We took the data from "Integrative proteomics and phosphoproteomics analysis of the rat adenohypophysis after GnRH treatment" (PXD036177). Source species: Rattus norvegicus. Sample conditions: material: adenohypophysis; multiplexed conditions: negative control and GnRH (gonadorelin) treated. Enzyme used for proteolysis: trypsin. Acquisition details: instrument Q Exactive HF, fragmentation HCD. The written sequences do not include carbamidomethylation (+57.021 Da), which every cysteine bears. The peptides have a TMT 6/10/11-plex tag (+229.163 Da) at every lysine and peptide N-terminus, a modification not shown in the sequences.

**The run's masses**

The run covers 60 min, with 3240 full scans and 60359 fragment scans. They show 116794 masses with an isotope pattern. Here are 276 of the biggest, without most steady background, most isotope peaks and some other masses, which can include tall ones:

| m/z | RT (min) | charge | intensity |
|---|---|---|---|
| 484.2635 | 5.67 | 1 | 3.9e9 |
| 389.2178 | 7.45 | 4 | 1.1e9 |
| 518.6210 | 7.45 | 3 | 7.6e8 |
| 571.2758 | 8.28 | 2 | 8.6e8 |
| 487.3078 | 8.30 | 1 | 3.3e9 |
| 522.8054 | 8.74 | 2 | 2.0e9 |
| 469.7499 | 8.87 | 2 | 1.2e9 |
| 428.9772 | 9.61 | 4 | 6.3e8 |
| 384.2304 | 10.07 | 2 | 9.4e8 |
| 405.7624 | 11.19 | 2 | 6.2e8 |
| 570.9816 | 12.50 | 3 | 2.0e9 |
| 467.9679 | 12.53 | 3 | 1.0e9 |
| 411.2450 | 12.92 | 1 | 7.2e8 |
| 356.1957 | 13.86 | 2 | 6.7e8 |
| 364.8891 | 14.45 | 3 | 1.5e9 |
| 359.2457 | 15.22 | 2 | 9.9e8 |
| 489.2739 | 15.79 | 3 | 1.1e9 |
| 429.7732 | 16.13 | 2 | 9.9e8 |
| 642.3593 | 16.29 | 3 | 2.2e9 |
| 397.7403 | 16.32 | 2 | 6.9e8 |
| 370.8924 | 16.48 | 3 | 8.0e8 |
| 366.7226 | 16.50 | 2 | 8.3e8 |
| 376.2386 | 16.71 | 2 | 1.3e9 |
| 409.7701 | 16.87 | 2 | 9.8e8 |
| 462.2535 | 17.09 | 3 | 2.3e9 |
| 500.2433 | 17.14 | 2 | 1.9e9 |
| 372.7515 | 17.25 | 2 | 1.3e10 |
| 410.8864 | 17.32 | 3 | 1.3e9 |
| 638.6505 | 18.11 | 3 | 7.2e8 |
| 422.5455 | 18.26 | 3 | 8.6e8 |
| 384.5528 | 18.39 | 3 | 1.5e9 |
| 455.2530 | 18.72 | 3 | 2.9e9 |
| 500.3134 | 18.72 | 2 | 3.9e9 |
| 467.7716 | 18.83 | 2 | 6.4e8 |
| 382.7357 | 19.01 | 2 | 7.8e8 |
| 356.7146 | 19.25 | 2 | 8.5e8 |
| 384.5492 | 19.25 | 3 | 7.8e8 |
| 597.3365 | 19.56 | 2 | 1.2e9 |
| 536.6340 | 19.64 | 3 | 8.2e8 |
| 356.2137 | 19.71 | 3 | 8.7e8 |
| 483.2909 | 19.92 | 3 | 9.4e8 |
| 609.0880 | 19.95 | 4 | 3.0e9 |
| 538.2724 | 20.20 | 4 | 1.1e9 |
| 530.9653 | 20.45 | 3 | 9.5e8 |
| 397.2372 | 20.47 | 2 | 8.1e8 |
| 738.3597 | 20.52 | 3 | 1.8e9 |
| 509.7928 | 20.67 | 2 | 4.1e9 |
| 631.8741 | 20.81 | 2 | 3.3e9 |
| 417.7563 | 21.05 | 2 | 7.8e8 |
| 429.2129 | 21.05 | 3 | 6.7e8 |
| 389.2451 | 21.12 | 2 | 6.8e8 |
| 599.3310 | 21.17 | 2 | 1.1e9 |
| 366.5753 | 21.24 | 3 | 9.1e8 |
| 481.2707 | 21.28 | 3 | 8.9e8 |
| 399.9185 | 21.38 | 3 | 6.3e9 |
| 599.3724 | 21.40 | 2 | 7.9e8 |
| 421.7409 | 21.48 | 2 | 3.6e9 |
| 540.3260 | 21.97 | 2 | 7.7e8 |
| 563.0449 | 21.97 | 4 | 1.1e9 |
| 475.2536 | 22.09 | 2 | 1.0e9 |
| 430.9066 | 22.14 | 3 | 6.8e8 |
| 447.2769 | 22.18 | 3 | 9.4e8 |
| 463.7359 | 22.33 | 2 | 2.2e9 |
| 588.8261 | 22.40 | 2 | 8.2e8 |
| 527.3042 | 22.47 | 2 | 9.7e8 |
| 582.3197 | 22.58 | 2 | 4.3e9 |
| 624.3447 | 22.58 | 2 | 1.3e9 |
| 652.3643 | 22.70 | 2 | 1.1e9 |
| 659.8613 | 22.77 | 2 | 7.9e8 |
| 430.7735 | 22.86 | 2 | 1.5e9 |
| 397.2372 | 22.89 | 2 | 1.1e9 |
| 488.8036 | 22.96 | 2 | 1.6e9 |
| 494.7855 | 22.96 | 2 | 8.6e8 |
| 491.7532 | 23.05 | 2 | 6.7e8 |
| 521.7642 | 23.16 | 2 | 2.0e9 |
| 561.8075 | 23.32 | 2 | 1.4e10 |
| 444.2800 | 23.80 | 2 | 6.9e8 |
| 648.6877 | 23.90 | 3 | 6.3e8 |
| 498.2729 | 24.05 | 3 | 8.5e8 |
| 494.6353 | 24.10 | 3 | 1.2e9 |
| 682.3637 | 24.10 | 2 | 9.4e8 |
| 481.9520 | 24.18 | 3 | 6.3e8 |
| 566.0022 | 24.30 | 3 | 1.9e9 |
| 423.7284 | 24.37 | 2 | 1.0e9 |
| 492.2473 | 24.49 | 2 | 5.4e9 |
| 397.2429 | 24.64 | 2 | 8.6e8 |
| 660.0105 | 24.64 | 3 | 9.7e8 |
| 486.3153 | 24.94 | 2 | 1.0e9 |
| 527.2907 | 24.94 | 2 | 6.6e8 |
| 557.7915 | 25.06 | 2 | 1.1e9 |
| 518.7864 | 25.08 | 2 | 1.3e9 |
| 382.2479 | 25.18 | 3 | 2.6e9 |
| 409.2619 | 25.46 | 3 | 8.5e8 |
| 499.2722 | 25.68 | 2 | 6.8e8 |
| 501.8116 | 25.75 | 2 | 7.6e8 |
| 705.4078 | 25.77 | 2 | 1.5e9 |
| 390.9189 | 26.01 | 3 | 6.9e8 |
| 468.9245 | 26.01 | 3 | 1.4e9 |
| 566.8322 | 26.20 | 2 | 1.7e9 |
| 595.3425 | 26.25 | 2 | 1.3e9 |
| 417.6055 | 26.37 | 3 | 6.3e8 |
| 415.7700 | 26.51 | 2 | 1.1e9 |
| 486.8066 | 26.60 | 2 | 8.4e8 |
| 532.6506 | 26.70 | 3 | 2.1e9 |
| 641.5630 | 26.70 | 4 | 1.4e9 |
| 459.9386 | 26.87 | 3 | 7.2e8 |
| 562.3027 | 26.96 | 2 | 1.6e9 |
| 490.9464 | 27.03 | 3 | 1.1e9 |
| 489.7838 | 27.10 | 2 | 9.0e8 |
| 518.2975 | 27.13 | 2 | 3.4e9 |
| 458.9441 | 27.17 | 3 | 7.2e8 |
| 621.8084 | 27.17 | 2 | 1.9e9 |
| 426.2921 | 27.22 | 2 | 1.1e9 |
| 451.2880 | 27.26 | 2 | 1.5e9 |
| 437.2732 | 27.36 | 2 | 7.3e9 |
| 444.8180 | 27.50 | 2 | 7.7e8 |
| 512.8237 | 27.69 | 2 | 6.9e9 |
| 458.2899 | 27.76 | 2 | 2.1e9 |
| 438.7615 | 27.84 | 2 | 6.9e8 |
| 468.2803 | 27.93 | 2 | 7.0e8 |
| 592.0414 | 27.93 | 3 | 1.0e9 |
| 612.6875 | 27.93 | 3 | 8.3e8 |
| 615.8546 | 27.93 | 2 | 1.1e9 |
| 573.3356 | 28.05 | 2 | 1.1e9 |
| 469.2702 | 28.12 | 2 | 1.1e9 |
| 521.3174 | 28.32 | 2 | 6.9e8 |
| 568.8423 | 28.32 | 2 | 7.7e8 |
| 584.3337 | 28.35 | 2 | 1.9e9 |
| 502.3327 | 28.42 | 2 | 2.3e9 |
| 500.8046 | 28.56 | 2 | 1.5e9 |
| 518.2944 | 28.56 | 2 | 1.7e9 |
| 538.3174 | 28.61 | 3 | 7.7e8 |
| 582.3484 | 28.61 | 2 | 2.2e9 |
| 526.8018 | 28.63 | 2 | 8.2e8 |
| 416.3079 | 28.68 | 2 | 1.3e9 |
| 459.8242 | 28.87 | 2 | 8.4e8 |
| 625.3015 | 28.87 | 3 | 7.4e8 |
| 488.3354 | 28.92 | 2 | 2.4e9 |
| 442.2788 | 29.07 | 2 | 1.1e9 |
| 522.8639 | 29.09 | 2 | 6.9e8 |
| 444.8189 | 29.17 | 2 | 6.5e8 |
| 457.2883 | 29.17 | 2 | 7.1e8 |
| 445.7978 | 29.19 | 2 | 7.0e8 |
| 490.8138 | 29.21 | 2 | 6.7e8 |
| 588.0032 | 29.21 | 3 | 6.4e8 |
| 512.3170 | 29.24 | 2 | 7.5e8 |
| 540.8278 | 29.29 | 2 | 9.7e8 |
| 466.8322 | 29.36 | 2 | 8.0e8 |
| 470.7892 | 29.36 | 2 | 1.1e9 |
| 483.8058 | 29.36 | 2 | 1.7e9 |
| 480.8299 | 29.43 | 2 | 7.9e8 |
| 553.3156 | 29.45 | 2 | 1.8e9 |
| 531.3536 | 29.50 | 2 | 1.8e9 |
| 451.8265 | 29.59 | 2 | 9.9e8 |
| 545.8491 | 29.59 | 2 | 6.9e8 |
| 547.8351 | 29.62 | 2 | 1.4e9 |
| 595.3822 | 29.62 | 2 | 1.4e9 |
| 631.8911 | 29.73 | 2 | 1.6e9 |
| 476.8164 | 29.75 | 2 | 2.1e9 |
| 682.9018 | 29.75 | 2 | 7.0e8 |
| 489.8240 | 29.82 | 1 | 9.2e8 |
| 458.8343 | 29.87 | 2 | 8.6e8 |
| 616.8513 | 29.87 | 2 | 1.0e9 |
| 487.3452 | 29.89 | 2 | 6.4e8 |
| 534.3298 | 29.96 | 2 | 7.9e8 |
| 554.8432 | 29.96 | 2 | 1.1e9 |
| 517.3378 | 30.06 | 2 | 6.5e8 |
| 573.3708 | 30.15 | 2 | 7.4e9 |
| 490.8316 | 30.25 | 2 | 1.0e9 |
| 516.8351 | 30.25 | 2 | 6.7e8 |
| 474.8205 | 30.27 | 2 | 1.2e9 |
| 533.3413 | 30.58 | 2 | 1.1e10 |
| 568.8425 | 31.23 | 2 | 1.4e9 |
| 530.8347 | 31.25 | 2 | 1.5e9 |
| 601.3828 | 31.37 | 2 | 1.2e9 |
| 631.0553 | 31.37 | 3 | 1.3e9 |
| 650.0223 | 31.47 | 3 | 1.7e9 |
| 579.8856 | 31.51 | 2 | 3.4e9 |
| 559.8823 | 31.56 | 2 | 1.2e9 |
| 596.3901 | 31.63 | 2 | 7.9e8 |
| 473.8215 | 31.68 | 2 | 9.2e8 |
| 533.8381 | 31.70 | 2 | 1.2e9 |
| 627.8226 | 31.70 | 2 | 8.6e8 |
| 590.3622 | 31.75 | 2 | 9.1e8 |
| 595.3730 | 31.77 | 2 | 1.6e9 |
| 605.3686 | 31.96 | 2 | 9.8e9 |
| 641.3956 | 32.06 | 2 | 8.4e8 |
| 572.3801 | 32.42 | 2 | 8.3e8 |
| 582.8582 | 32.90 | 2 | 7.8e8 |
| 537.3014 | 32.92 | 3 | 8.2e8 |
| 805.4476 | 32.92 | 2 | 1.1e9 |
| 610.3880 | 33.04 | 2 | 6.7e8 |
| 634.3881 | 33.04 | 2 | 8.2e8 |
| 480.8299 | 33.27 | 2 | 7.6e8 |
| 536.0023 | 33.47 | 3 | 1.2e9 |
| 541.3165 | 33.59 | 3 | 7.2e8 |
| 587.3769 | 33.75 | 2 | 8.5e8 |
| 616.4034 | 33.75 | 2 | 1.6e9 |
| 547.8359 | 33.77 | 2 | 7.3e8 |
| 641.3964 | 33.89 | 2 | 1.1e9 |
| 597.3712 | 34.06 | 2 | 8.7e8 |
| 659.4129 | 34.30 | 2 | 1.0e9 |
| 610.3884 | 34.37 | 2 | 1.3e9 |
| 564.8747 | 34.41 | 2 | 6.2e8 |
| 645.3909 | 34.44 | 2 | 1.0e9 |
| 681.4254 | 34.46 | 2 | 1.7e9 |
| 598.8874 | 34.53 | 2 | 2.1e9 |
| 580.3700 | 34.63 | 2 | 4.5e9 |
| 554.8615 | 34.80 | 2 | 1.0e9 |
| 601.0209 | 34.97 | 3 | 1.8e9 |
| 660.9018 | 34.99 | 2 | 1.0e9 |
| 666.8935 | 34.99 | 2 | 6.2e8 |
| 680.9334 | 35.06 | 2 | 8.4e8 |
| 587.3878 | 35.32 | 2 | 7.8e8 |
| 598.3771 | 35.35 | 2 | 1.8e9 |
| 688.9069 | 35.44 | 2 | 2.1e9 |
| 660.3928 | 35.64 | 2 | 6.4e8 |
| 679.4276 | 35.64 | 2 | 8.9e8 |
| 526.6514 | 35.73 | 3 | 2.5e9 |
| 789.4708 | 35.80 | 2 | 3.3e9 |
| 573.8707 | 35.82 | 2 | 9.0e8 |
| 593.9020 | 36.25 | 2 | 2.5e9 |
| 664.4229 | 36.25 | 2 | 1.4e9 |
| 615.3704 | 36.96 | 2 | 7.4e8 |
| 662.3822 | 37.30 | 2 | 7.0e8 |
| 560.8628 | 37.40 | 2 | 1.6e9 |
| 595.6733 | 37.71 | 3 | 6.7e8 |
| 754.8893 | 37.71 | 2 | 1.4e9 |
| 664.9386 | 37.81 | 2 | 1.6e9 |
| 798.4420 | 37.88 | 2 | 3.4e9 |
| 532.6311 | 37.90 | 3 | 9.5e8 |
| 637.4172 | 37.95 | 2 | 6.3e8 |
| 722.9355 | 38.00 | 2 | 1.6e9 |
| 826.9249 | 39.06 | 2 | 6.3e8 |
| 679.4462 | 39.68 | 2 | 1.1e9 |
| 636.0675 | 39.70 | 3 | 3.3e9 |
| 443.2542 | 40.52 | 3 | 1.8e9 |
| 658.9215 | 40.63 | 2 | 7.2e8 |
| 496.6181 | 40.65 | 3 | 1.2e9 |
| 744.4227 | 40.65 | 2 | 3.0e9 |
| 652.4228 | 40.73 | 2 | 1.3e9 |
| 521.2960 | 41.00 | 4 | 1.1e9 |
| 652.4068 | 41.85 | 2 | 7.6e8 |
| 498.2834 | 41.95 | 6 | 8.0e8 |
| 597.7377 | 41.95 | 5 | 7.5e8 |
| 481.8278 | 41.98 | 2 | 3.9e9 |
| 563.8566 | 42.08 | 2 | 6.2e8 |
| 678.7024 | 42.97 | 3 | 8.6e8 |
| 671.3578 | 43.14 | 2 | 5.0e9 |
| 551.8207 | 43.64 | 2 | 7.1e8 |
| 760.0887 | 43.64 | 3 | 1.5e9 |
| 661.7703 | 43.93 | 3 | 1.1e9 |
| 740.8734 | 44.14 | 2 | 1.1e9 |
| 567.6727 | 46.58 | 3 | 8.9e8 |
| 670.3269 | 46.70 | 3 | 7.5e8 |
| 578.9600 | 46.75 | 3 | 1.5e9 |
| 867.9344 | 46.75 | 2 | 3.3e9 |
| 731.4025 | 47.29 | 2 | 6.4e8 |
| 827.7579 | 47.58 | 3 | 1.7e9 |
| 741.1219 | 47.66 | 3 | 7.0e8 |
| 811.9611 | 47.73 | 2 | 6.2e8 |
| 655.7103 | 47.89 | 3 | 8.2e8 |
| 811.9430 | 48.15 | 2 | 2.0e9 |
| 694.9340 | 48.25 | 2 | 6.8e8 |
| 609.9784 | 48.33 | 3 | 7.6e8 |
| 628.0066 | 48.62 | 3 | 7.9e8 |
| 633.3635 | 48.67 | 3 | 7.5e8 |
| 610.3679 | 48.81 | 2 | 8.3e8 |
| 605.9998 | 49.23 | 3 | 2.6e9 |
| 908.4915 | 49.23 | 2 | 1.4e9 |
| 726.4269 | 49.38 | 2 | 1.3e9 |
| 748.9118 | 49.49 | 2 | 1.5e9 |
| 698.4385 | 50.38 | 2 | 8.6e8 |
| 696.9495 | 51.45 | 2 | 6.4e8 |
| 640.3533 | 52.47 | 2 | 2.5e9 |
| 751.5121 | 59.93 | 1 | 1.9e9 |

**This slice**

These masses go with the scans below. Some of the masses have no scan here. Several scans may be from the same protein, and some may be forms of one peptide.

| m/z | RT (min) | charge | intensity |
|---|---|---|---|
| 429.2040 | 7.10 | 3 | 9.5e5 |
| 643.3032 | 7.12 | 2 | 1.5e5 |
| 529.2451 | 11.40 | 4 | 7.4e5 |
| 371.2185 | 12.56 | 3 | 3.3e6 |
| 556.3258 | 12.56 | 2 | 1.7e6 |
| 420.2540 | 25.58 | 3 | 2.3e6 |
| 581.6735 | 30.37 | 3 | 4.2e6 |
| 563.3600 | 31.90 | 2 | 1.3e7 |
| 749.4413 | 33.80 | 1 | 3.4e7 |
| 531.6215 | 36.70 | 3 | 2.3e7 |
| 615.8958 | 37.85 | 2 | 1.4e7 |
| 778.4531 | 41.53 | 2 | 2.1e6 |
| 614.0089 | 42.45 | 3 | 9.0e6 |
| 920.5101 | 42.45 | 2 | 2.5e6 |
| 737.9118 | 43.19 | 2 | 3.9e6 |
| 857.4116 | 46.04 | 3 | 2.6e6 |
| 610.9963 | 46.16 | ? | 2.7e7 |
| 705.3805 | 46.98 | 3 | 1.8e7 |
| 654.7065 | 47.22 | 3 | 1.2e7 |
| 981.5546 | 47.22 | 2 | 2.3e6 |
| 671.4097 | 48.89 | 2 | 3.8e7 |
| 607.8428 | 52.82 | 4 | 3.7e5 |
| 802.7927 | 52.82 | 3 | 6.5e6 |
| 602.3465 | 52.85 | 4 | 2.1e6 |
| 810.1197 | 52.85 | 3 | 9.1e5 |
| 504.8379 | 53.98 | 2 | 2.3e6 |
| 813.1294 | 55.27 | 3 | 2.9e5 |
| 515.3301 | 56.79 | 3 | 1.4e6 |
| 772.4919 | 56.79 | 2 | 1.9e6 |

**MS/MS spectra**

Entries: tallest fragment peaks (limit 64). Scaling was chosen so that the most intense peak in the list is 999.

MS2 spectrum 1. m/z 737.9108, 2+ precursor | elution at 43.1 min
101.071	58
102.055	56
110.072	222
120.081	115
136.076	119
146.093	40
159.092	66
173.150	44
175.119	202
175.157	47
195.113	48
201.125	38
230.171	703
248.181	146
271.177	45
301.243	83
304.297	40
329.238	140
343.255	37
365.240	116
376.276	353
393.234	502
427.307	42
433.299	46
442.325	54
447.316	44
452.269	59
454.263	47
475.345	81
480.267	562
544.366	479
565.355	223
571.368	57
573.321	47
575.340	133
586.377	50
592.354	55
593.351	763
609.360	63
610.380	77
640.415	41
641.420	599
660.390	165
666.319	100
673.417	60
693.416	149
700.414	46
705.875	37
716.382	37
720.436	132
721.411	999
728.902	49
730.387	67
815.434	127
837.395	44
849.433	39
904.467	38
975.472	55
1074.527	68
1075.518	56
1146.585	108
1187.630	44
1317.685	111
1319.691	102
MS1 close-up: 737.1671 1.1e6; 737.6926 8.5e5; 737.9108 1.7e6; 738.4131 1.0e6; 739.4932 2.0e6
Best hit: VLEEDCVILR - very likely
Source protein: Low affinity immunoglobulin gamma Fc region receptor III-A (Fcgr3a, Q6XPU4)
Labelled peaks: tag ion at 230.171; y1 at 175.119; y5 at 660.390; b1 at 329.238; b5 at 815.434; y9 at 1146.585; a1 at 301.243; b7 at 1074.527; b3 at 571.368; immonium E at 102.055; b6 at 975.472; b2 at 442.325; precursor-18^2 at 728.902; b4 at 700.414; y2-17 at 271.177; b8 at 1187.630; y7 at 904.467

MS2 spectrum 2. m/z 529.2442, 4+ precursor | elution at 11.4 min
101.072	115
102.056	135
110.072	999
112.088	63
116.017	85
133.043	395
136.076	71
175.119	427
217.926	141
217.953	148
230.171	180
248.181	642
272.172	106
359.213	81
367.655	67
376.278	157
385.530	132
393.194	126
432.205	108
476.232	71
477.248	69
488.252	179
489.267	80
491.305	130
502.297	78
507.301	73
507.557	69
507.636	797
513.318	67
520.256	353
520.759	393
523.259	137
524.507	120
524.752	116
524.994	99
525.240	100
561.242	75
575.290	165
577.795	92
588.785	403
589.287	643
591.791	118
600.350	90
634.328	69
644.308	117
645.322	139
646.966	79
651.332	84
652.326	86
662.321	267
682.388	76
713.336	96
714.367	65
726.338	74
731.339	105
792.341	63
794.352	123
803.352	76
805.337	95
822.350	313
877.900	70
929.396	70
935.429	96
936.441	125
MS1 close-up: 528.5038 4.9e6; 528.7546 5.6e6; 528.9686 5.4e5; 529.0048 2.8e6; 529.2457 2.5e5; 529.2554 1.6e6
Best hit: CERLPCHENQECPR - near certain
Source protein: Fibulin-1 (Fbln1, B1WC21)
Labelled peaks: immonium H at 110.072; y1 at 175.119; immonium C(cam) at 133.043; tag ion at 230.171; b6^2 at 523.259; immonium E at 102.056; b7^2 at 591.791; immonium Q at 101.072; y3 at 432.205; y2 at 272.172; precursor-17^4 iso1 at 525.240; precursor-17^4 at 524.994; b9^2 at 713.336; y6 at 803.352; y4 at 561.242; immonium R-17 at 112.088

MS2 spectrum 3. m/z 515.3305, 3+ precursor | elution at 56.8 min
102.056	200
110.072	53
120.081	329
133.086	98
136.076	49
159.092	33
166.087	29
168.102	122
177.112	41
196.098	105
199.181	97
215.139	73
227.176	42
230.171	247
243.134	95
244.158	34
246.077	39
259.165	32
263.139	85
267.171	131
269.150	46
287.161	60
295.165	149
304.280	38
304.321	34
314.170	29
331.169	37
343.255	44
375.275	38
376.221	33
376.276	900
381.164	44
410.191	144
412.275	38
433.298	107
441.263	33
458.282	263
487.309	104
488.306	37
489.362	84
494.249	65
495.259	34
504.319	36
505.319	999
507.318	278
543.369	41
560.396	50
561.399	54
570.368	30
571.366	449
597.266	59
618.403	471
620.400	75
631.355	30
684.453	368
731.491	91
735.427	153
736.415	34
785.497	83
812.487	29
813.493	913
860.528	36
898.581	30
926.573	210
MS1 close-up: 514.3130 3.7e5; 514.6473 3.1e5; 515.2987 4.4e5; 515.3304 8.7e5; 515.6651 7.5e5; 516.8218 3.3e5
Best hit: LDILELLEK - near certain
Source protein: Origin recognition complex subunit 4 (Orc4, Q6P9Z8)
Labelled peaks: y2 at 505.319; b5 at 813.493; y1 at 376.276; y3 at 618.403; b3 at 571.366; b4 at 684.453; b2 at 458.282; tag ion at 230.171; b6 at 926.573; immonium E at 102.056; y6^2 at 487.309; int. IL-28 at 199.181; int. LE at 243.134; y4 at 731.491; a5 at 785.497; int. LE-28 at 215.139; b1 at 343.255; int. IL at 227.176; a3 at 543.369; y5 at 860.528; y2-18^2 at 244.158; a6 at 898.581

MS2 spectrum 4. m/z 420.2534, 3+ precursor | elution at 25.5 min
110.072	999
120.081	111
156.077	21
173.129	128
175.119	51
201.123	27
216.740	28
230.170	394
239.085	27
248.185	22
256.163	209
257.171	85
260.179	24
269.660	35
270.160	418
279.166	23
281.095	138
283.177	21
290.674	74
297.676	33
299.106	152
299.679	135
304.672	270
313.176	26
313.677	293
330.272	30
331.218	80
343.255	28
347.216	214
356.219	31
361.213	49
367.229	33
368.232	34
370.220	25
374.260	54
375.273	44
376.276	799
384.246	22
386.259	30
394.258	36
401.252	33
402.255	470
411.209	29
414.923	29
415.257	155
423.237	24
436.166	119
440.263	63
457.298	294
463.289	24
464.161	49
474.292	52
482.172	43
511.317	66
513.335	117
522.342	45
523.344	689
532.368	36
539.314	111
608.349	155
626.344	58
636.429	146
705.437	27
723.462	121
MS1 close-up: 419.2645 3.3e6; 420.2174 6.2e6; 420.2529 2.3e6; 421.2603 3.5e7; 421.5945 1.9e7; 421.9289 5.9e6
Best hit: LNPPPAPPAR - very likely
Source protein: WAS/WASL-interacting protein family member 3 (Wipf3, Q9Z0G8)
Labelled peaks: tag ion at 230.170; b2 at 457.298; y6 at 608.349; y4 at 440.263; y1 at 175.119; b1 at 343.255; y4-17 at 423.237

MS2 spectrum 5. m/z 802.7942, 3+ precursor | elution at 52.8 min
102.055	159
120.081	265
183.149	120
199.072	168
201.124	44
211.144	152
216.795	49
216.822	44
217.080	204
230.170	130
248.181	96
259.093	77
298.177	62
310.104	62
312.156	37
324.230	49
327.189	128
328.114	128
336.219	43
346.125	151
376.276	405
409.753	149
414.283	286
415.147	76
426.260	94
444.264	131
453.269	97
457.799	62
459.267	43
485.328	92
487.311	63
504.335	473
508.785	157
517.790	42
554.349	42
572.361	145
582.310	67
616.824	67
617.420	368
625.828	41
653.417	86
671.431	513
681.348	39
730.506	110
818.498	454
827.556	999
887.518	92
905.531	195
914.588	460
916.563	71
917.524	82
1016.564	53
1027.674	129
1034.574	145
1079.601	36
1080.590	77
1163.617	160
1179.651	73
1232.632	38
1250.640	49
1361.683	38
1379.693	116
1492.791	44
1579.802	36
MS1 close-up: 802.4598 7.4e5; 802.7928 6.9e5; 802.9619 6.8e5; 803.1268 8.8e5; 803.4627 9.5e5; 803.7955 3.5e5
Best hit: ALASVFSEESELSPLLQK - near certain
Source protein: Sec1 family domain containing 2 (Scfd2, Q5U2R9)
Labelled peaks: y5 at 827.556; b5 at 671.431; y2 at 504.335; y6 at 914.588; b6 at 818.498; y1 at 376.276; y3 at 617.420; y5^2 at 414.283; immonium F at 120.081; int. SE at 217.080; b7 at 905.531; int. SE-18 at 199.072; b9 at 1163.617; immonium E at 102.055; int. PL at 211.144; int. SEE at 346.125; b8 at 1034.574; b4 at 572.361; tag ion at 230.170; y7 at 1027.674; int. SEE-18 at 328.114; int. PL-28 at 183.149; b11 at 1379.693; y4 at 730.506; b3 at 485.328; b7-18 at 887.518; b5-18 at 653.417; int. EE at 259.093; y2-17 at 487.311; int. LSP at 298.177; y6^2 at 457.799; b8-18 at 1016.564; b10 at 1250.640; int. PLL at 324.230; int. LS at 201.124; b4-18 at 554.349; b10-18 at 1232.632; b11-18 at 1361.683; b13 at 1579.802

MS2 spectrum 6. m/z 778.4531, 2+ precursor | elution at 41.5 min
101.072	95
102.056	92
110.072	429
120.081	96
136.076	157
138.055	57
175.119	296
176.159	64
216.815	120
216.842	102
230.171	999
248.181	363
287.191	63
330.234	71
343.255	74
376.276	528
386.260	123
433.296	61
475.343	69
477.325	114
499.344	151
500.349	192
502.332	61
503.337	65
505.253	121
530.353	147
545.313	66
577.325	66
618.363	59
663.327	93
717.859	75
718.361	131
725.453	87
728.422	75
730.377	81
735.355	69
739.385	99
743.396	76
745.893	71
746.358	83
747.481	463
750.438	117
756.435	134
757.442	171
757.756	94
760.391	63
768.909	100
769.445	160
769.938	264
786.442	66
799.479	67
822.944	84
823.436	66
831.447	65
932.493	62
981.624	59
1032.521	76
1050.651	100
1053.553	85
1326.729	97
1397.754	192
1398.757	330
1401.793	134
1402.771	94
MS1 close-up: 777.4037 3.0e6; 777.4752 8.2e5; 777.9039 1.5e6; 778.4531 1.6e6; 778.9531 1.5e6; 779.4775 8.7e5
Best hit: GRDSSVTFTK - toss-up
Labelled peaks: tag ion at 230.171; y1 at 376.276; precursor-17^2 at 769.938; precursor-18^2 at 769.445; y2 at 477.325; immonium F at 120.081; y4 at 725.453; b6 at 831.447; b1 at 287.191; b7 at 932.493

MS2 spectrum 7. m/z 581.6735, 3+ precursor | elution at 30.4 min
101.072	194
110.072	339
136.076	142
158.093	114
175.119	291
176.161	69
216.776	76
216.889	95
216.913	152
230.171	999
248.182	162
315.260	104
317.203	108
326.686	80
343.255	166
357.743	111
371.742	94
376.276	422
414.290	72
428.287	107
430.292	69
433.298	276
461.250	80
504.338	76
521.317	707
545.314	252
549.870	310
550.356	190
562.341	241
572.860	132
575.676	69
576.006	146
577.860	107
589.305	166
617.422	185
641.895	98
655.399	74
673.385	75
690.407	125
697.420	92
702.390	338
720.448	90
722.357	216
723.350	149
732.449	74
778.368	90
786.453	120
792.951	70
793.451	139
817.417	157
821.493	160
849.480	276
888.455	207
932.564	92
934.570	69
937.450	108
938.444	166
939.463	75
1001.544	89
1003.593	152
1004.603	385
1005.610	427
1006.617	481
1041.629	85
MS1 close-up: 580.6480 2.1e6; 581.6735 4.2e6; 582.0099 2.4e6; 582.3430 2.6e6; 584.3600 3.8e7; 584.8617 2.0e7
Best hit: GR(me2)SALLADIQQGTR - likely
Source protein: WAS/WASL-interacting protein family member 3 (Wipf3, Q9Z0G8), if the peptide is right
Labelled peaks: tag ion at 230.171; b8^2 at 521.317; y6 at 702.390; y1 at 175.119; y8 at 888.455; immonium Q at 101.072; y5 at 589.305; y7 at 817.417; precursor-17^3 at 576.006; y1-17 at 158.093; b6^2 at 428.287; b9^2 at 577.860; b10^2 at 641.895; b5^2 at 371.742; y9 at 1001.544; b8 at 1041.629; y4 at 461.250; precursor-18^3 at 575.676

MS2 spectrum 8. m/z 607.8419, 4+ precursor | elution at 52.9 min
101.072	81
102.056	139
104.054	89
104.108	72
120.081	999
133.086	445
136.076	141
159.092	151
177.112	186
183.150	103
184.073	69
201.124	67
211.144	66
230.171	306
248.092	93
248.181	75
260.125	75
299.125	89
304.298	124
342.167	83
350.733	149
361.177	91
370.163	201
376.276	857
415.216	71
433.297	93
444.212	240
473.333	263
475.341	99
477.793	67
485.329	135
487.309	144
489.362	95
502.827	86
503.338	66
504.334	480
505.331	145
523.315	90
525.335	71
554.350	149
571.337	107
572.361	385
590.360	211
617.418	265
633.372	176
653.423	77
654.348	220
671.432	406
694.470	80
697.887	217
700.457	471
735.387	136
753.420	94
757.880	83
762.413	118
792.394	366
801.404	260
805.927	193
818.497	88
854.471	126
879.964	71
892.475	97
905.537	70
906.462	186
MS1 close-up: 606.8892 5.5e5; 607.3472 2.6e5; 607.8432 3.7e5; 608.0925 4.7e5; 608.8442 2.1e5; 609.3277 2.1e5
Relative to scan 5, this peptide measures about 21.98 Da heavier. Recurring here: scan 5's b3, b4, b5, b6, b7, y1, y2 and y3.
Best hit: ALASVFSEESELSPLLQK with a sodium ion in place of a proton (+21.982 Da); the site is not settled - very likely
Source protein: Sec1 family domain containing 2 (Scfd2, Q5U2R9)
Labelled peaks: immonium F at 120.081; y1 at 376.276; y2 at 504.334; b5 at 671.432; b4 at 572.361; tag ion at 230.171; y3 at 617.418; y10^2 at 697.887; y12^2 at 805.927; y9^2 at 633.372; b4-18 at 554.350; y7-18^2 at 505.331; y2-17 at 487.309; immonium E at 102.056; b3 at 485.329; y11^2 at 762.413; int. PL-28 at 183.150; b6 at 818.497; immonium Q at 101.072; b5-18 at 653.423; b7 at 905.537; int. LS at 201.124; int. PL at 211.144

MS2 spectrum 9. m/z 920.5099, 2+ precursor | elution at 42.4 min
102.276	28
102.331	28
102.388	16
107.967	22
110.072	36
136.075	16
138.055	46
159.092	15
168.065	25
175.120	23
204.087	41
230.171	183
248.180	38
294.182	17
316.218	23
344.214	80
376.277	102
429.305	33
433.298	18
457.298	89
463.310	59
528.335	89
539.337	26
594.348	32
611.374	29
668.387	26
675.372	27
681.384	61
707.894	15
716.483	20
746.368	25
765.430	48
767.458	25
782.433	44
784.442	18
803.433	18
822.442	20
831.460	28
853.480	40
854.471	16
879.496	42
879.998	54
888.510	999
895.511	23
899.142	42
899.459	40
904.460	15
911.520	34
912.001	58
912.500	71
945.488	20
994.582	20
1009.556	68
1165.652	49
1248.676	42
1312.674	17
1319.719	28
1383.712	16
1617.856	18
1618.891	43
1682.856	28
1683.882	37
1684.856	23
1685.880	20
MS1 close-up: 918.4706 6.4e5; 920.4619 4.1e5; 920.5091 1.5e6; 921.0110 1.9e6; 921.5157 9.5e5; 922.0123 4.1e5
Best hit: NLAM(ox)GVNLTSMSK - near certain
Source protein: Proliferating cell nuclear antigen (Pcna, P04961)
Labelled peaks: precursor-64^2 at 888.510; tag ion at 230.171; y1 at 376.277; b2 at 457.298; b3 at 528.335; b1 at 344.214; precursor-17^2 iso1 at 912.500; y7 at 1009.556; y4 at 681.384; y2 at 463.310; precursor-17^2 at 912.001; y9 at 1165.652; y5 at 782.433; y10-64 at 1248.676; a2 at 429.305; y3 at 594.348; b4-64 at 611.374; b6 at 831.460; y11-64 at 1319.719; b4 at 675.372; b6-64 at 767.458; y6 at 895.511; a1 at 316.218; y10 at 1312.674; y11 at 1383.712

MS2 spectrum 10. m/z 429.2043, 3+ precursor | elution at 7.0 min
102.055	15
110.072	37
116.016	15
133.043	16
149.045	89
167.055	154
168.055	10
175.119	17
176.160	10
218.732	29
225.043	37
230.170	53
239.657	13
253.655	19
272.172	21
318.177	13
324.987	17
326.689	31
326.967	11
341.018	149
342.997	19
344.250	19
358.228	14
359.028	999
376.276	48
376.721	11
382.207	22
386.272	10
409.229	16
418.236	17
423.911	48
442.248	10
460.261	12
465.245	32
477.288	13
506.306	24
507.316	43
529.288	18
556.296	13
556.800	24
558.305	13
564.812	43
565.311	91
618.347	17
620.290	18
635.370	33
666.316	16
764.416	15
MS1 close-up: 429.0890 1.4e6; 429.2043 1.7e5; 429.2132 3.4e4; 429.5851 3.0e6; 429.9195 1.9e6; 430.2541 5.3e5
Best hit: ETCPCHPR - very likely
Source protein: Scavenger receptor class F, member 1 (Scarf1, A0A8I5ZRK9)
Labelled peaks: tag ion at 230.170; immonium H at 110.072; y2 at 272.172; b3 at 620.290; y1 at 175.119; y5 at 666.316; immonium C(cam) at 133.043; y3 at 409.229; immonium E at 102.055; b2 at 460.261; b2-18 at 442.248

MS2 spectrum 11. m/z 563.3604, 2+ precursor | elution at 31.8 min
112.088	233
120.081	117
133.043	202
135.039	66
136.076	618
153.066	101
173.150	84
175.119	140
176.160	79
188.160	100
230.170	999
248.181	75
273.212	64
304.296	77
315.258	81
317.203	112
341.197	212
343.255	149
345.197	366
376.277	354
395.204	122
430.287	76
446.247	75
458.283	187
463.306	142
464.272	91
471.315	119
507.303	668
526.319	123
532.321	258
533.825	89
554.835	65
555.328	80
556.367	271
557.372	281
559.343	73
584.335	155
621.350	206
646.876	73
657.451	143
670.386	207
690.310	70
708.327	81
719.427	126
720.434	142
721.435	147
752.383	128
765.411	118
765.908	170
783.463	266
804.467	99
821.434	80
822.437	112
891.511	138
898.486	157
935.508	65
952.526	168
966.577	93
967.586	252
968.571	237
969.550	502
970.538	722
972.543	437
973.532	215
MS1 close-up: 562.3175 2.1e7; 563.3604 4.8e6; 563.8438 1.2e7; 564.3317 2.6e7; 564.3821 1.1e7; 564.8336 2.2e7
Best hit: unknown

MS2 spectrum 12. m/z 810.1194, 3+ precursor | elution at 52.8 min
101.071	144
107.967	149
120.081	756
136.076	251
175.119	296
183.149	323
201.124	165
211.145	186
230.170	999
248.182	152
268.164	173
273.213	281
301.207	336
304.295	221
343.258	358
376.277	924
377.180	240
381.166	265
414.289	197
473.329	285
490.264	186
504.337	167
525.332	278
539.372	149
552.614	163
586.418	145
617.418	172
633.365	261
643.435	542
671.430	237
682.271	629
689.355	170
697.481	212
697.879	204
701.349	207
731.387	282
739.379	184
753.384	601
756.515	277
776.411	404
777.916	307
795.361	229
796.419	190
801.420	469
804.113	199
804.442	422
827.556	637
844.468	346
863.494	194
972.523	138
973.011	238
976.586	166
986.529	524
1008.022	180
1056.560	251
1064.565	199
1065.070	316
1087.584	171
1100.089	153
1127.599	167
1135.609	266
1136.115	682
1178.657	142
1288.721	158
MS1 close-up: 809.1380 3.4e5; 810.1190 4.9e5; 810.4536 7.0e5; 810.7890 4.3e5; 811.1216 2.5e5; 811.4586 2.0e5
The same neutral mass as scan 8, at another charge and at about the same time. Recurring here: that scan's b5, y1, y2, y3, y9^2 and y10^2.
Best hit: ALASVFSEESELSPLLQK with a sodium ion in place of a proton (+21.982 Da); the site is not settled - very likely
Source protein: Sec1 family domain containing 2 (Scfd2, Q5U2R9)
Labelled peaks: tag ion at 230.170; y1 at 376.277; immonium F at 120.081; y5 at 827.556; a5 at 643.435; precursor-17^3 at 804.442; b1 at 301.207; y17^2 iso1 at 1065.070; a1 at 273.213; y9^2 at 633.365; b5 at 671.430; y10^2 at 697.879; precursor-18^3 at 804.113; y17^2 at 1064.565; b2 at 414.289; y16^2 at 1008.022; y3 at 617.418; y2 at 504.337; immonium Q at 101.071; y15^2 at 972.523

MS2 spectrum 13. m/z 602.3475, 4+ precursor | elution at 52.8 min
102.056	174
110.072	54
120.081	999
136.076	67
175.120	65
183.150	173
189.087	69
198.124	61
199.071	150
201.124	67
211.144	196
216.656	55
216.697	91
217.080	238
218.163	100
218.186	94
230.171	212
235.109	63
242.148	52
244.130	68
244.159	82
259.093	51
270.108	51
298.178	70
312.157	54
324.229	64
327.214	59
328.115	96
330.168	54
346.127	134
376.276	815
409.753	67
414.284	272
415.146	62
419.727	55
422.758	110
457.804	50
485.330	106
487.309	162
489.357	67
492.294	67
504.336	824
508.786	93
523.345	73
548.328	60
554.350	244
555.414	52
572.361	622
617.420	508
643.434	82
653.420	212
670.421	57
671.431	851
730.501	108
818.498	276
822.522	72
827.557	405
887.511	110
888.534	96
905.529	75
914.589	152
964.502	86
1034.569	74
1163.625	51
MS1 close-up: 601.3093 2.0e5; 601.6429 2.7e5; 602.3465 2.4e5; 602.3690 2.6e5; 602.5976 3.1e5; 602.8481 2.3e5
The same neutral mass as scan 5, in a different charge state and at about the same time. The peaks in common include scan 5's b9, y1, y2, y3, y4, y5, y6 and y6^2.
Best hit: ALASVFSEESELSPLLQK - near certain
Source protein: Sec1 family domain containing 2 (Scfd2, Q5U2R9)
Labelled peaks: immonium F at 120.081; b5 at 671.431; y2 at 504.336; y1 at 376.276; b4 at 572.361; y3 at 617.420; y5 at 827.557; b6 at 818.498; b4-18 at 554.350; int. SE at 217.080; b5-18 at 653.420; tag ion at 230.171; int. PL at 211.144; immonium E at 102.056; int. PL-28 at 183.150; y2-17 at 487.309; y6 at 914.589; int. SE-18 at 199.071; int. SEE at 346.127; b7-18 at 887.511; y4 at 730.501; b3 at 485.330; int. SEE-18 at 328.115; y2-17^2 at 244.159; a5 at 643.434; b7 at 905.529; b8 at 1034.569; int. LSP at 298.178; int. SE-28 at 189.087; int. LS at 201.124; int. PLL at 324.229; int. FS at 235.109; int. SEL-18 at 312.157; int. SEL at 330.168; int. LQ at 242.148; int. EE at 259.093; b9 at 1163.625; y6^2 at 457.804

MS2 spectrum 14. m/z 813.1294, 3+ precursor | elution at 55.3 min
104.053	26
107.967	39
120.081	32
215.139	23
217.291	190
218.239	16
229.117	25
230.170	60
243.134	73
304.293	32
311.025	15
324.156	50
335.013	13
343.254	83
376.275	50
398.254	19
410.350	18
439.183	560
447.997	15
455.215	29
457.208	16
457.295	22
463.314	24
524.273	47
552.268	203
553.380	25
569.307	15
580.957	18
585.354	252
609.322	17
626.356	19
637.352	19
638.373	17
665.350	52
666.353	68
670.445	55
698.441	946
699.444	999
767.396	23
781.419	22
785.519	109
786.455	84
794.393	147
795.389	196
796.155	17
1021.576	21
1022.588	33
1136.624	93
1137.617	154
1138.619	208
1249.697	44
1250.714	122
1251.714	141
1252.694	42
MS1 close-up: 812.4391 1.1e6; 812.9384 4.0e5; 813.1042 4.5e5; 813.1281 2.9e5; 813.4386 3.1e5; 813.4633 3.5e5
Best hit: not identified

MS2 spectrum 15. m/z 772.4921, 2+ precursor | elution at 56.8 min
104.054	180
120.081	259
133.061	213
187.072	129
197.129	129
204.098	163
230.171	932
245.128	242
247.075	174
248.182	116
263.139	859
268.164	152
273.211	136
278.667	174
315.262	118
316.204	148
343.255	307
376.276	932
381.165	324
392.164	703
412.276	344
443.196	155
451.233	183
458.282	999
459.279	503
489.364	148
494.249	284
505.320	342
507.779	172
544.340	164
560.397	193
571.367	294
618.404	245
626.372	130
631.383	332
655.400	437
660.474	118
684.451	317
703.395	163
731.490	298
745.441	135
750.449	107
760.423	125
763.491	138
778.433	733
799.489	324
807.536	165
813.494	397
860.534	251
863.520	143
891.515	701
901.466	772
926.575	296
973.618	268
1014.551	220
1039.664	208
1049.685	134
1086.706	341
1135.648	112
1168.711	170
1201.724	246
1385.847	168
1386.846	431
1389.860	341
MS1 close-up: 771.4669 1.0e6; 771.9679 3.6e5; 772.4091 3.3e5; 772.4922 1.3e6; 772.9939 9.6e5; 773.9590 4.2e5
The same neutral mass as scan 3, in a different charge state and at about the same time. The peaks in common include that scan's b4, b5, b6, y1, y2, y3, y4 and y5.
Best hit: LDILELLEK - near certain
Source protein: Origin recognition complex subunit 4 (Orc4, Q6P9Z8)
Labelled peaks: b2 at 458.282; y1 at 376.276; tag ion at 230.171; b5 at 813.494; y2 at 505.320; y7 at 1086.706; b4 at 684.451; b1 at 343.255; y4 at 731.490; b6 at 926.575; b3 at 571.367; y6 at 973.618; y5 at 860.534; y8 at 1201.724; y3 at 618.404; b7 at 1039.664; b8 at 1168.711; precursor-18^2 at 763.491; a1 at 315.262

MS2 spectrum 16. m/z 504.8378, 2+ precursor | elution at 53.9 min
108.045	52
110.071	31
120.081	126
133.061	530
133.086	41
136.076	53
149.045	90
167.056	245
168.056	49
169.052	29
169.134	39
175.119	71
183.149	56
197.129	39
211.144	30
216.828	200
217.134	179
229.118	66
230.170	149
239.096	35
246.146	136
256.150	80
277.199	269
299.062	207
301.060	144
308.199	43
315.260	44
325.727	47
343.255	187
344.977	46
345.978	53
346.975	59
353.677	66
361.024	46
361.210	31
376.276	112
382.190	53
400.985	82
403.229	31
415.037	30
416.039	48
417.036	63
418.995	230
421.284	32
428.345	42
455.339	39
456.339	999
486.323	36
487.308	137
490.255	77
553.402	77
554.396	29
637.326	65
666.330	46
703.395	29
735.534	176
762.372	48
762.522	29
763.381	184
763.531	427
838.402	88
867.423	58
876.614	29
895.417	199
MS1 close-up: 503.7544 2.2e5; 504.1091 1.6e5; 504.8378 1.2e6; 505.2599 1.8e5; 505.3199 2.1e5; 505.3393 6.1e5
Best hit: LLPPLNL - likely
Source protein: RCG40935 (rCG_40935, A6KMN7), if the peptide is right
Labelled peaks: b2 at 456.339; b5 at 763.531; b1 at 343.255; a5 at 735.534; tag ion at 230.170; y2 at 246.146; b3 at 553.402; y2-17 at 229.118; a1 at 315.260; int. LPP at 308.199; a2 at 428.345; int. LPPL at 421.284

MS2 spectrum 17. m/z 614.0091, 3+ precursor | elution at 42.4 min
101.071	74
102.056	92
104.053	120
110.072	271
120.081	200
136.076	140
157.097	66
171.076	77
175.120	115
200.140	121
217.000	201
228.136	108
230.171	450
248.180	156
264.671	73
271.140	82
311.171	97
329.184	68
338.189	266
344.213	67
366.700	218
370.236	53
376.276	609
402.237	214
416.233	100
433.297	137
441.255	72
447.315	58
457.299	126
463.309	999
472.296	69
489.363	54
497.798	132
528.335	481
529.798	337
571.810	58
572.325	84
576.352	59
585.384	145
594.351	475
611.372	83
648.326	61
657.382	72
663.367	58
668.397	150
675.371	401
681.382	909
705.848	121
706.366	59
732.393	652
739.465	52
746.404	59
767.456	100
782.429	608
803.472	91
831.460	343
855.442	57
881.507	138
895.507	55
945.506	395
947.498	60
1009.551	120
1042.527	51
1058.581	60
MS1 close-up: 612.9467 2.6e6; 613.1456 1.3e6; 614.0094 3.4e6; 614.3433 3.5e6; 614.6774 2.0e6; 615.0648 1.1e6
The same neutral mass as scan 9, at another charge and at about the same time. The peaks in common include scan 9's b6, y1, y2, y3, y4, y5, y6 and y7.
Best hit: NLAM(ox)GVNLTSMSK - near certain
Source protein: Proliferating cell nuclear antigen (Pcna, P04961)
Labelled peaks: y2 at 463.309; y4 at 681.382; b5 at 732.393; y1 at 376.276; y5 at 782.429; b3 at 528.335; y3 at 594.351; tag ion at 230.171; b4 at 675.371; b7 at 945.506; b6 at 831.460; b5-64 at 668.397; b7-64 at 881.507; b2 at 457.299; int. NL-28 at 200.140; y7 at 1009.551; immonium M at 104.053; int. NL at 228.136; int. NLT-18 at 311.171; a6 at 803.472; b4-64 at 611.372; int. GVN at 271.140; int. NLT at 329.184; b1 at 344.213; int. GV at 157.097; y10-17^2 at 648.326; b8 at 1058.581; y4-18 at 663.367; y6 at 895.507

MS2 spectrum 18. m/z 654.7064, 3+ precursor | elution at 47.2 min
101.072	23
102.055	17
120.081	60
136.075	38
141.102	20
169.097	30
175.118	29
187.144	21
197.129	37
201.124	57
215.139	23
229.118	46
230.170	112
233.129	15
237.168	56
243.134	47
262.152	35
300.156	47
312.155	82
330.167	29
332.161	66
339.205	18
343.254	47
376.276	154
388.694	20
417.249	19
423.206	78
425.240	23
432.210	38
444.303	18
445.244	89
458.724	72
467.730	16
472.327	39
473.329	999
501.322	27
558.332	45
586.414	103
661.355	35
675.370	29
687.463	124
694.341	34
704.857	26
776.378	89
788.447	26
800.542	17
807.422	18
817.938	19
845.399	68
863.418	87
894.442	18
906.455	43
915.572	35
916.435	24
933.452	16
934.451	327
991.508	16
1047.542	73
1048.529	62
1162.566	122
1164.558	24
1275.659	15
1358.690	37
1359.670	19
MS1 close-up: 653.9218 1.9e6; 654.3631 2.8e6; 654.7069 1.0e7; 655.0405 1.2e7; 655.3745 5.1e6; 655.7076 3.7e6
Best hit: ITGCDSAIDLTLPK - near certain
Source protein: Sec1 family domain containing 2 (Scfd2, Q5U2R9)
Labelled peaks: y2 at 473.329; b7 at 934.451; y1 at 376.276; y4 at 687.463; b9 at 1162.566; tag ion at 230.170; y3 at 586.414; b5 at 776.378; b6 at 863.418; int. DLT-18 at 312.155; b8 at 1047.542; b6-18 at 845.399; int. ID-28 at 201.124; y2^2 at 237.168; int. AID at 300.156; b1 at 343.254; int. ID at 229.118; a7 at 906.455; b11-18 at 1358.690; int. LT-18 at 197.129; y6 at 915.572; b4 at 661.355; int. DLT at 330.167; b3 at 501.322; b7-18 at 916.435; int. LT at 215.139; int. LT-28 at 187.144; b2 at 444.303; y5 at 800.542; b10 at 1275.659

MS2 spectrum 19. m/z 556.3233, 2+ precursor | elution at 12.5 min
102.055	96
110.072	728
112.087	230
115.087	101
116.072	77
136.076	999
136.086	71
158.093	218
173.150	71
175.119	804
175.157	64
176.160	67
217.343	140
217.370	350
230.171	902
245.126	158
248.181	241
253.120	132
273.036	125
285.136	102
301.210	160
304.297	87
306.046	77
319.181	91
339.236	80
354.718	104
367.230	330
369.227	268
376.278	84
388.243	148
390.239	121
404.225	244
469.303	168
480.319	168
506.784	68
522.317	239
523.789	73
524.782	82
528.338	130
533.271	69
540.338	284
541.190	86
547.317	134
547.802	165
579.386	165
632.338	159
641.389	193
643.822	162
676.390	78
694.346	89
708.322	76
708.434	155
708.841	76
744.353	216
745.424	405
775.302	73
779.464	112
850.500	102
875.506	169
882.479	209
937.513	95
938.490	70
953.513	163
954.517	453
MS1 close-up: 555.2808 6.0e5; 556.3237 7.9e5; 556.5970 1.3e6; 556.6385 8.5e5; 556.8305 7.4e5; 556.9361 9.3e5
Best hit: HLVEAASR - near certain
Source protein: Sec1 family domain containing 2 (Scfd2, Q5U2R9)
Labelled peaks: tag ion at 230.171; y1 at 175.119; immonium H at 110.072; y7 at 745.424; b1 at 367.230; y4 at 404.225; immonium R-17 at 112.087; y1-17 at 158.093; b2 at 480.319; b3 at 579.386; y6 at 632.338; y2-17 at 245.126; b4 at 708.434; precursor-18^2 at 547.317; b5^2 at 390.239; b5 at 779.464; b4^2 at 354.718; b6 at 850.500; immonium E at 102.055; a1 at 339.236; y5 at 533.271

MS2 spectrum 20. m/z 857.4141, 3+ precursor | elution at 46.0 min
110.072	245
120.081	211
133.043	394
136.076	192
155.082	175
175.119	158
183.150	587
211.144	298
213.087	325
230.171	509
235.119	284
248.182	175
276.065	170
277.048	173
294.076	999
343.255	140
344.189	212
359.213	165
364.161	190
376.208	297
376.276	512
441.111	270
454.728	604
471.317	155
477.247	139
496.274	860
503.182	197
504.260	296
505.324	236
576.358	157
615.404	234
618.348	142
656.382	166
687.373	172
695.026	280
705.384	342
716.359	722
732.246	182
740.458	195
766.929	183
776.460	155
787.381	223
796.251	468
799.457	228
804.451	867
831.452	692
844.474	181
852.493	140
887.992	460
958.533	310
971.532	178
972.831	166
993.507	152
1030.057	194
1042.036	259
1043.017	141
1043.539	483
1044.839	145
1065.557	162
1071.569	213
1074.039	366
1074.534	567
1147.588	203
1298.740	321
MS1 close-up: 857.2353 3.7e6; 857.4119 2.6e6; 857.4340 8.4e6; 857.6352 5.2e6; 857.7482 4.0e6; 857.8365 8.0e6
Best hit: LQM(ox)SVPGILNPHEIPEEM(ox)CD - near certain
Source protein: Exportin-1 (Xpo1, Q80U96)
Labelled peaks: y2 at 294.076; b5 at 804.451; b13^2 at 831.452; tag ion at 230.171; y6 at 796.251; b14^2 at 887.992; immonium C(cam) at 133.043; b4 at 705.384; b10 at 1298.740; b7 at 958.533; y3 at 441.111; immonium H at 110.072; int. PEEM(ox) at 503.182; b5-64 at 740.458; int. PHE at 364.161; b12^2 at 766.929; b4-18 at 687.373; y2-18 at 276.065; b17^2 at 1065.557; b2 at 471.317; a5 at 776.460; b3 at 618.348; b1 at 343.255; int. PHEI at 477.247

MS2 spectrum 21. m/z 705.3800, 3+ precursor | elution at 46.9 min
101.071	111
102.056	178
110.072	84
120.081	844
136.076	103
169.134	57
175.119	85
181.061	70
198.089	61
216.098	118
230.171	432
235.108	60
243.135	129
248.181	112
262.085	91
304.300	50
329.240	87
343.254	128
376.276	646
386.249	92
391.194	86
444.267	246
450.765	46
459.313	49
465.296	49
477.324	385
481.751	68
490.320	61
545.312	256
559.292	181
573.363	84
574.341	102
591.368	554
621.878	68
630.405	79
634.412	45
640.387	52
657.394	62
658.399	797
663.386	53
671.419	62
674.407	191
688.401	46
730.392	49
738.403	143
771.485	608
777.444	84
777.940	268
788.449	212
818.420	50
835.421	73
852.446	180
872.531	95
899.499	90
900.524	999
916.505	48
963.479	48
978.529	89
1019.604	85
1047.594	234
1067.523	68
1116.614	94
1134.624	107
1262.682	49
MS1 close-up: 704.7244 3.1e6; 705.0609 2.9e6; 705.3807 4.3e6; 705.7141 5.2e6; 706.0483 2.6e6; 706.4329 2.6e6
Best hit: VDTILEFSQNM(ox)NTK - near certain
Source protein: Exportin-1 (Xpo1, Q80U96)
Labelled peaks: b6 at 900.524; immonium F at 120.081; b4 at 658.399; y1 at 376.276; b5 at 771.485; y3 at 591.368; tag ion at 230.171; y2 at 477.324; b3 at 545.312; b2 at 444.267; b7 at 1047.594; y5-64 at 788.449; y4-64 at 674.407; y5 at 852.446; immonium E at 102.056; y4 at 738.403; int. LE at 243.135; int. SQ at 216.098; immonium Q at 101.071; b8 at 1134.624; y3-17 at 574.341; a6 at 872.531; b8-18 at 1116.614; int. NM(ox) at 262.085; b1 at 329.240; a7 at 1019.604; y3-18 at 573.363; a4 at 630.405; y5-17 at 835.421; y7 at 1067.523; y6-18^2 at 481.751; int. SQ-18 at 198.089; int. FS at 235.108; b4-18 at 640.387; b9 at 1262.682; y2-18 at 459.313; y6-17 at 963.479; y6-64 at 916.505

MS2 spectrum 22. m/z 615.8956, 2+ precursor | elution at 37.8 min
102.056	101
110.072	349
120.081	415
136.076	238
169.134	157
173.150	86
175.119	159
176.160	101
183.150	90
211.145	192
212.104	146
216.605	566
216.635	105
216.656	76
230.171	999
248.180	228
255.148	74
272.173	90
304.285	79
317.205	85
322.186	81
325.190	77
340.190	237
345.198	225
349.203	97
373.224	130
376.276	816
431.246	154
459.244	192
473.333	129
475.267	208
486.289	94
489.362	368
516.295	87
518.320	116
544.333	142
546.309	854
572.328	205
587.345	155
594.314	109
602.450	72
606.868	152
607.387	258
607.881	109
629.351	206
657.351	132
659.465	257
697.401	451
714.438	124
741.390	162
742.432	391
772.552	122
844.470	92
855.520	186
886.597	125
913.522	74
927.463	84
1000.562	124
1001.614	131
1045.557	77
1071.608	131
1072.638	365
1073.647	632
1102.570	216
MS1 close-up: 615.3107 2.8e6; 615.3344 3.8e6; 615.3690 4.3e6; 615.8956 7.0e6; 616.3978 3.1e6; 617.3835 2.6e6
Best hit: DNLGIIK - near certain
Source protein: Glycerol kinase (Gk, Q63060)
Labelled peaks: tag ion at 230.171; y1 at 376.276; b5 at 742.432; y2 at 489.362; precursor-17^2 at 607.387; y4 at 659.465; b1 at 345.198; b4 at 629.351; b3 at 572.328; b2 at 459.244; b6 at 855.520; a2 at 431.246; a3 at 544.333; y6 at 886.597; a5 at 714.438; y5 at 772.552; a1 at 317.205; y3 at 602.450
Probably mixed in: GSTAPVGGGSFPNITPR/3 at m/z 615.34, with y1 at 175.119; y2 at 272.173; y3 at 373.224; b4 at 546.309; y6 at 697.401; y7 at 844.470; y11 at 1102.570

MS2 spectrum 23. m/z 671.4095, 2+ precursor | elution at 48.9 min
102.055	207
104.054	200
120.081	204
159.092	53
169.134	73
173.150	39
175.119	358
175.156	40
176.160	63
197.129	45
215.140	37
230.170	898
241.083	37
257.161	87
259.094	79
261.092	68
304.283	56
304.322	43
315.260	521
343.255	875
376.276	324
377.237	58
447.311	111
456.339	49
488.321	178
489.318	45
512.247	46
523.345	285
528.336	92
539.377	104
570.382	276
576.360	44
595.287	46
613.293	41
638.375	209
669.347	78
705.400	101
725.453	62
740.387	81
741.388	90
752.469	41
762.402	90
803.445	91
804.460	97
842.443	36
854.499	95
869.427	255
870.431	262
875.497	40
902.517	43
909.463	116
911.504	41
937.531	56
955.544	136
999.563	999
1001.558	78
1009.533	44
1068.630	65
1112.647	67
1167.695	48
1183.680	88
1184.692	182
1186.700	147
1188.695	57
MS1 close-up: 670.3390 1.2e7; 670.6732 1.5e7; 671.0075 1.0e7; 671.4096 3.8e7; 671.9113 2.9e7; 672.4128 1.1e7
Best hit: LPVWETIVR - near certain
Source protein: AH receptor-interacting protein (Aip, Q5FWY5)
Labelled peaks: y8 at 999.563; tag ion at 230.170; b1 at 343.255; a1 at 315.260; y1 at 175.119; immonium E at 102.055; y4 at 488.321; b6 at 955.544; b3 at 539.377; b5 at 854.499; y6 at 803.445; y2-17 at 257.161; b7 at 1068.630; b4 at 725.453; b6-18 at 937.531; immonium W at 159.092; b8 at 1167.695; int. PVWE at 512.247; y7 at 902.517
Probably mixed in: FYEAEMEELDFK/3 at m/z 670.34, with y1 at 376.276; y2 at 523.345; y3 at 638.375; b3 at 669.347; b4 at 740.387; b5 at 869.427

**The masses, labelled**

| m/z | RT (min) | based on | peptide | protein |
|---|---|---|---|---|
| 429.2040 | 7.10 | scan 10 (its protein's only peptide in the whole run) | ETCPCHPR | Scarf1 (rests on one peptide) |
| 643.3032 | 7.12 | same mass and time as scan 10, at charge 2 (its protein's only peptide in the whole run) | ETCPCHPR | Scarf1 (rests on one peptide) |
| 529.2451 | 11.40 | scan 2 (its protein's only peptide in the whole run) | CERLPCHENQECPR | Fbln1 (rests on one peptide) |
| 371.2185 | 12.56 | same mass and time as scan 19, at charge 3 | HLVEAASR | Scfd2 |
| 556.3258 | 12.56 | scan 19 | HLVEAASR | Scfd2 |
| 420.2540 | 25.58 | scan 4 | LNPPPAPPAR | Wipf3 |
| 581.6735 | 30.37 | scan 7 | GR(me2)SALLADIQQGTR (uncertain) | Wipf3, if the peptide is right |
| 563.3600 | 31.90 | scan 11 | unlabelled | - |
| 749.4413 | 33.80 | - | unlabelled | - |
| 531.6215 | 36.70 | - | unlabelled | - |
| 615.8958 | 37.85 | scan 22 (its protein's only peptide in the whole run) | DNLGIIK | Gk (rests on one peptide) |
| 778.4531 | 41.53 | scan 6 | GRDSSVTFTK (only a guess) | - |
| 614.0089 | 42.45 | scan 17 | NLAM(ox)GVNLTSMSK | Pcna |
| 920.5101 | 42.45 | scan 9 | NLAM(ox)GVNLTSMSK | Pcna |
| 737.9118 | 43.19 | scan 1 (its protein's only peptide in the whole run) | VLEEDCVILR | Fcgr3a (rests on one peptide) |
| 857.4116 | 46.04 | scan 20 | LQM(ox)SVPGILNPHEIPEEM(ox)CD | Xpo1 |
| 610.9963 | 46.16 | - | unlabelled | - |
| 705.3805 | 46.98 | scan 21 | VDTILEFSQNM(ox)NTK | Xpo1 |
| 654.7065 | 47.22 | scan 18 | ITGCDSAIDLTLPK | Scfd2 |
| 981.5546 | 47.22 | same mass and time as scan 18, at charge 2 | ITGCDSAIDLTLPK | Scfd2 |
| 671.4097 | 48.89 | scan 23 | LPVWETIVR | Aip |
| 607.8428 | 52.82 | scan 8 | ALASVFSEESELSPLLQK and a sodium ion in place of a proton (+21.982 Da), position not fixed by the fragments | Scfd2 |
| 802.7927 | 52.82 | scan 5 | ALASVFSEESELSPLLQK | Scfd2 |
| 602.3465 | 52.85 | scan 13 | ALASVFSEESELSPLLQK | Scfd2 |
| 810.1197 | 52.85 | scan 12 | ALASVFSEESELSPLLQK with a sodium ion in place of a proton (+21.982 Da) (unlocalised) | Scfd2 |
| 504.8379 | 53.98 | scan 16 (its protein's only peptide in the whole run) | LLPPLNL (uncertain) | RCG40935 (A6KMN7), if the peptide is right (rests on one peptide) |
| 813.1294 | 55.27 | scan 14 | unlabelled | - |
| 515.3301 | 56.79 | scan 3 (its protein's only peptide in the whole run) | LDILELLEK | Orc4 (rests on one peptide) |
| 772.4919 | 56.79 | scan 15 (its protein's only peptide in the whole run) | LDILELLEK | Orc4 (rests on one peptide) |

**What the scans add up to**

- Scans 5, 8, 12, 13, 18 and 19: 3 peptides of Sec1 family domain containing 2 (Scfd2, Q5U2R9). These scans cover residues 362-369 and 501-532 of its 684 residues.
- Scans 20 and 21: 2 peptides of Exportin-1 (Xpo1, Q80U96). These scans cover residues 63-76 and 1052-1071 of its 1071 residues.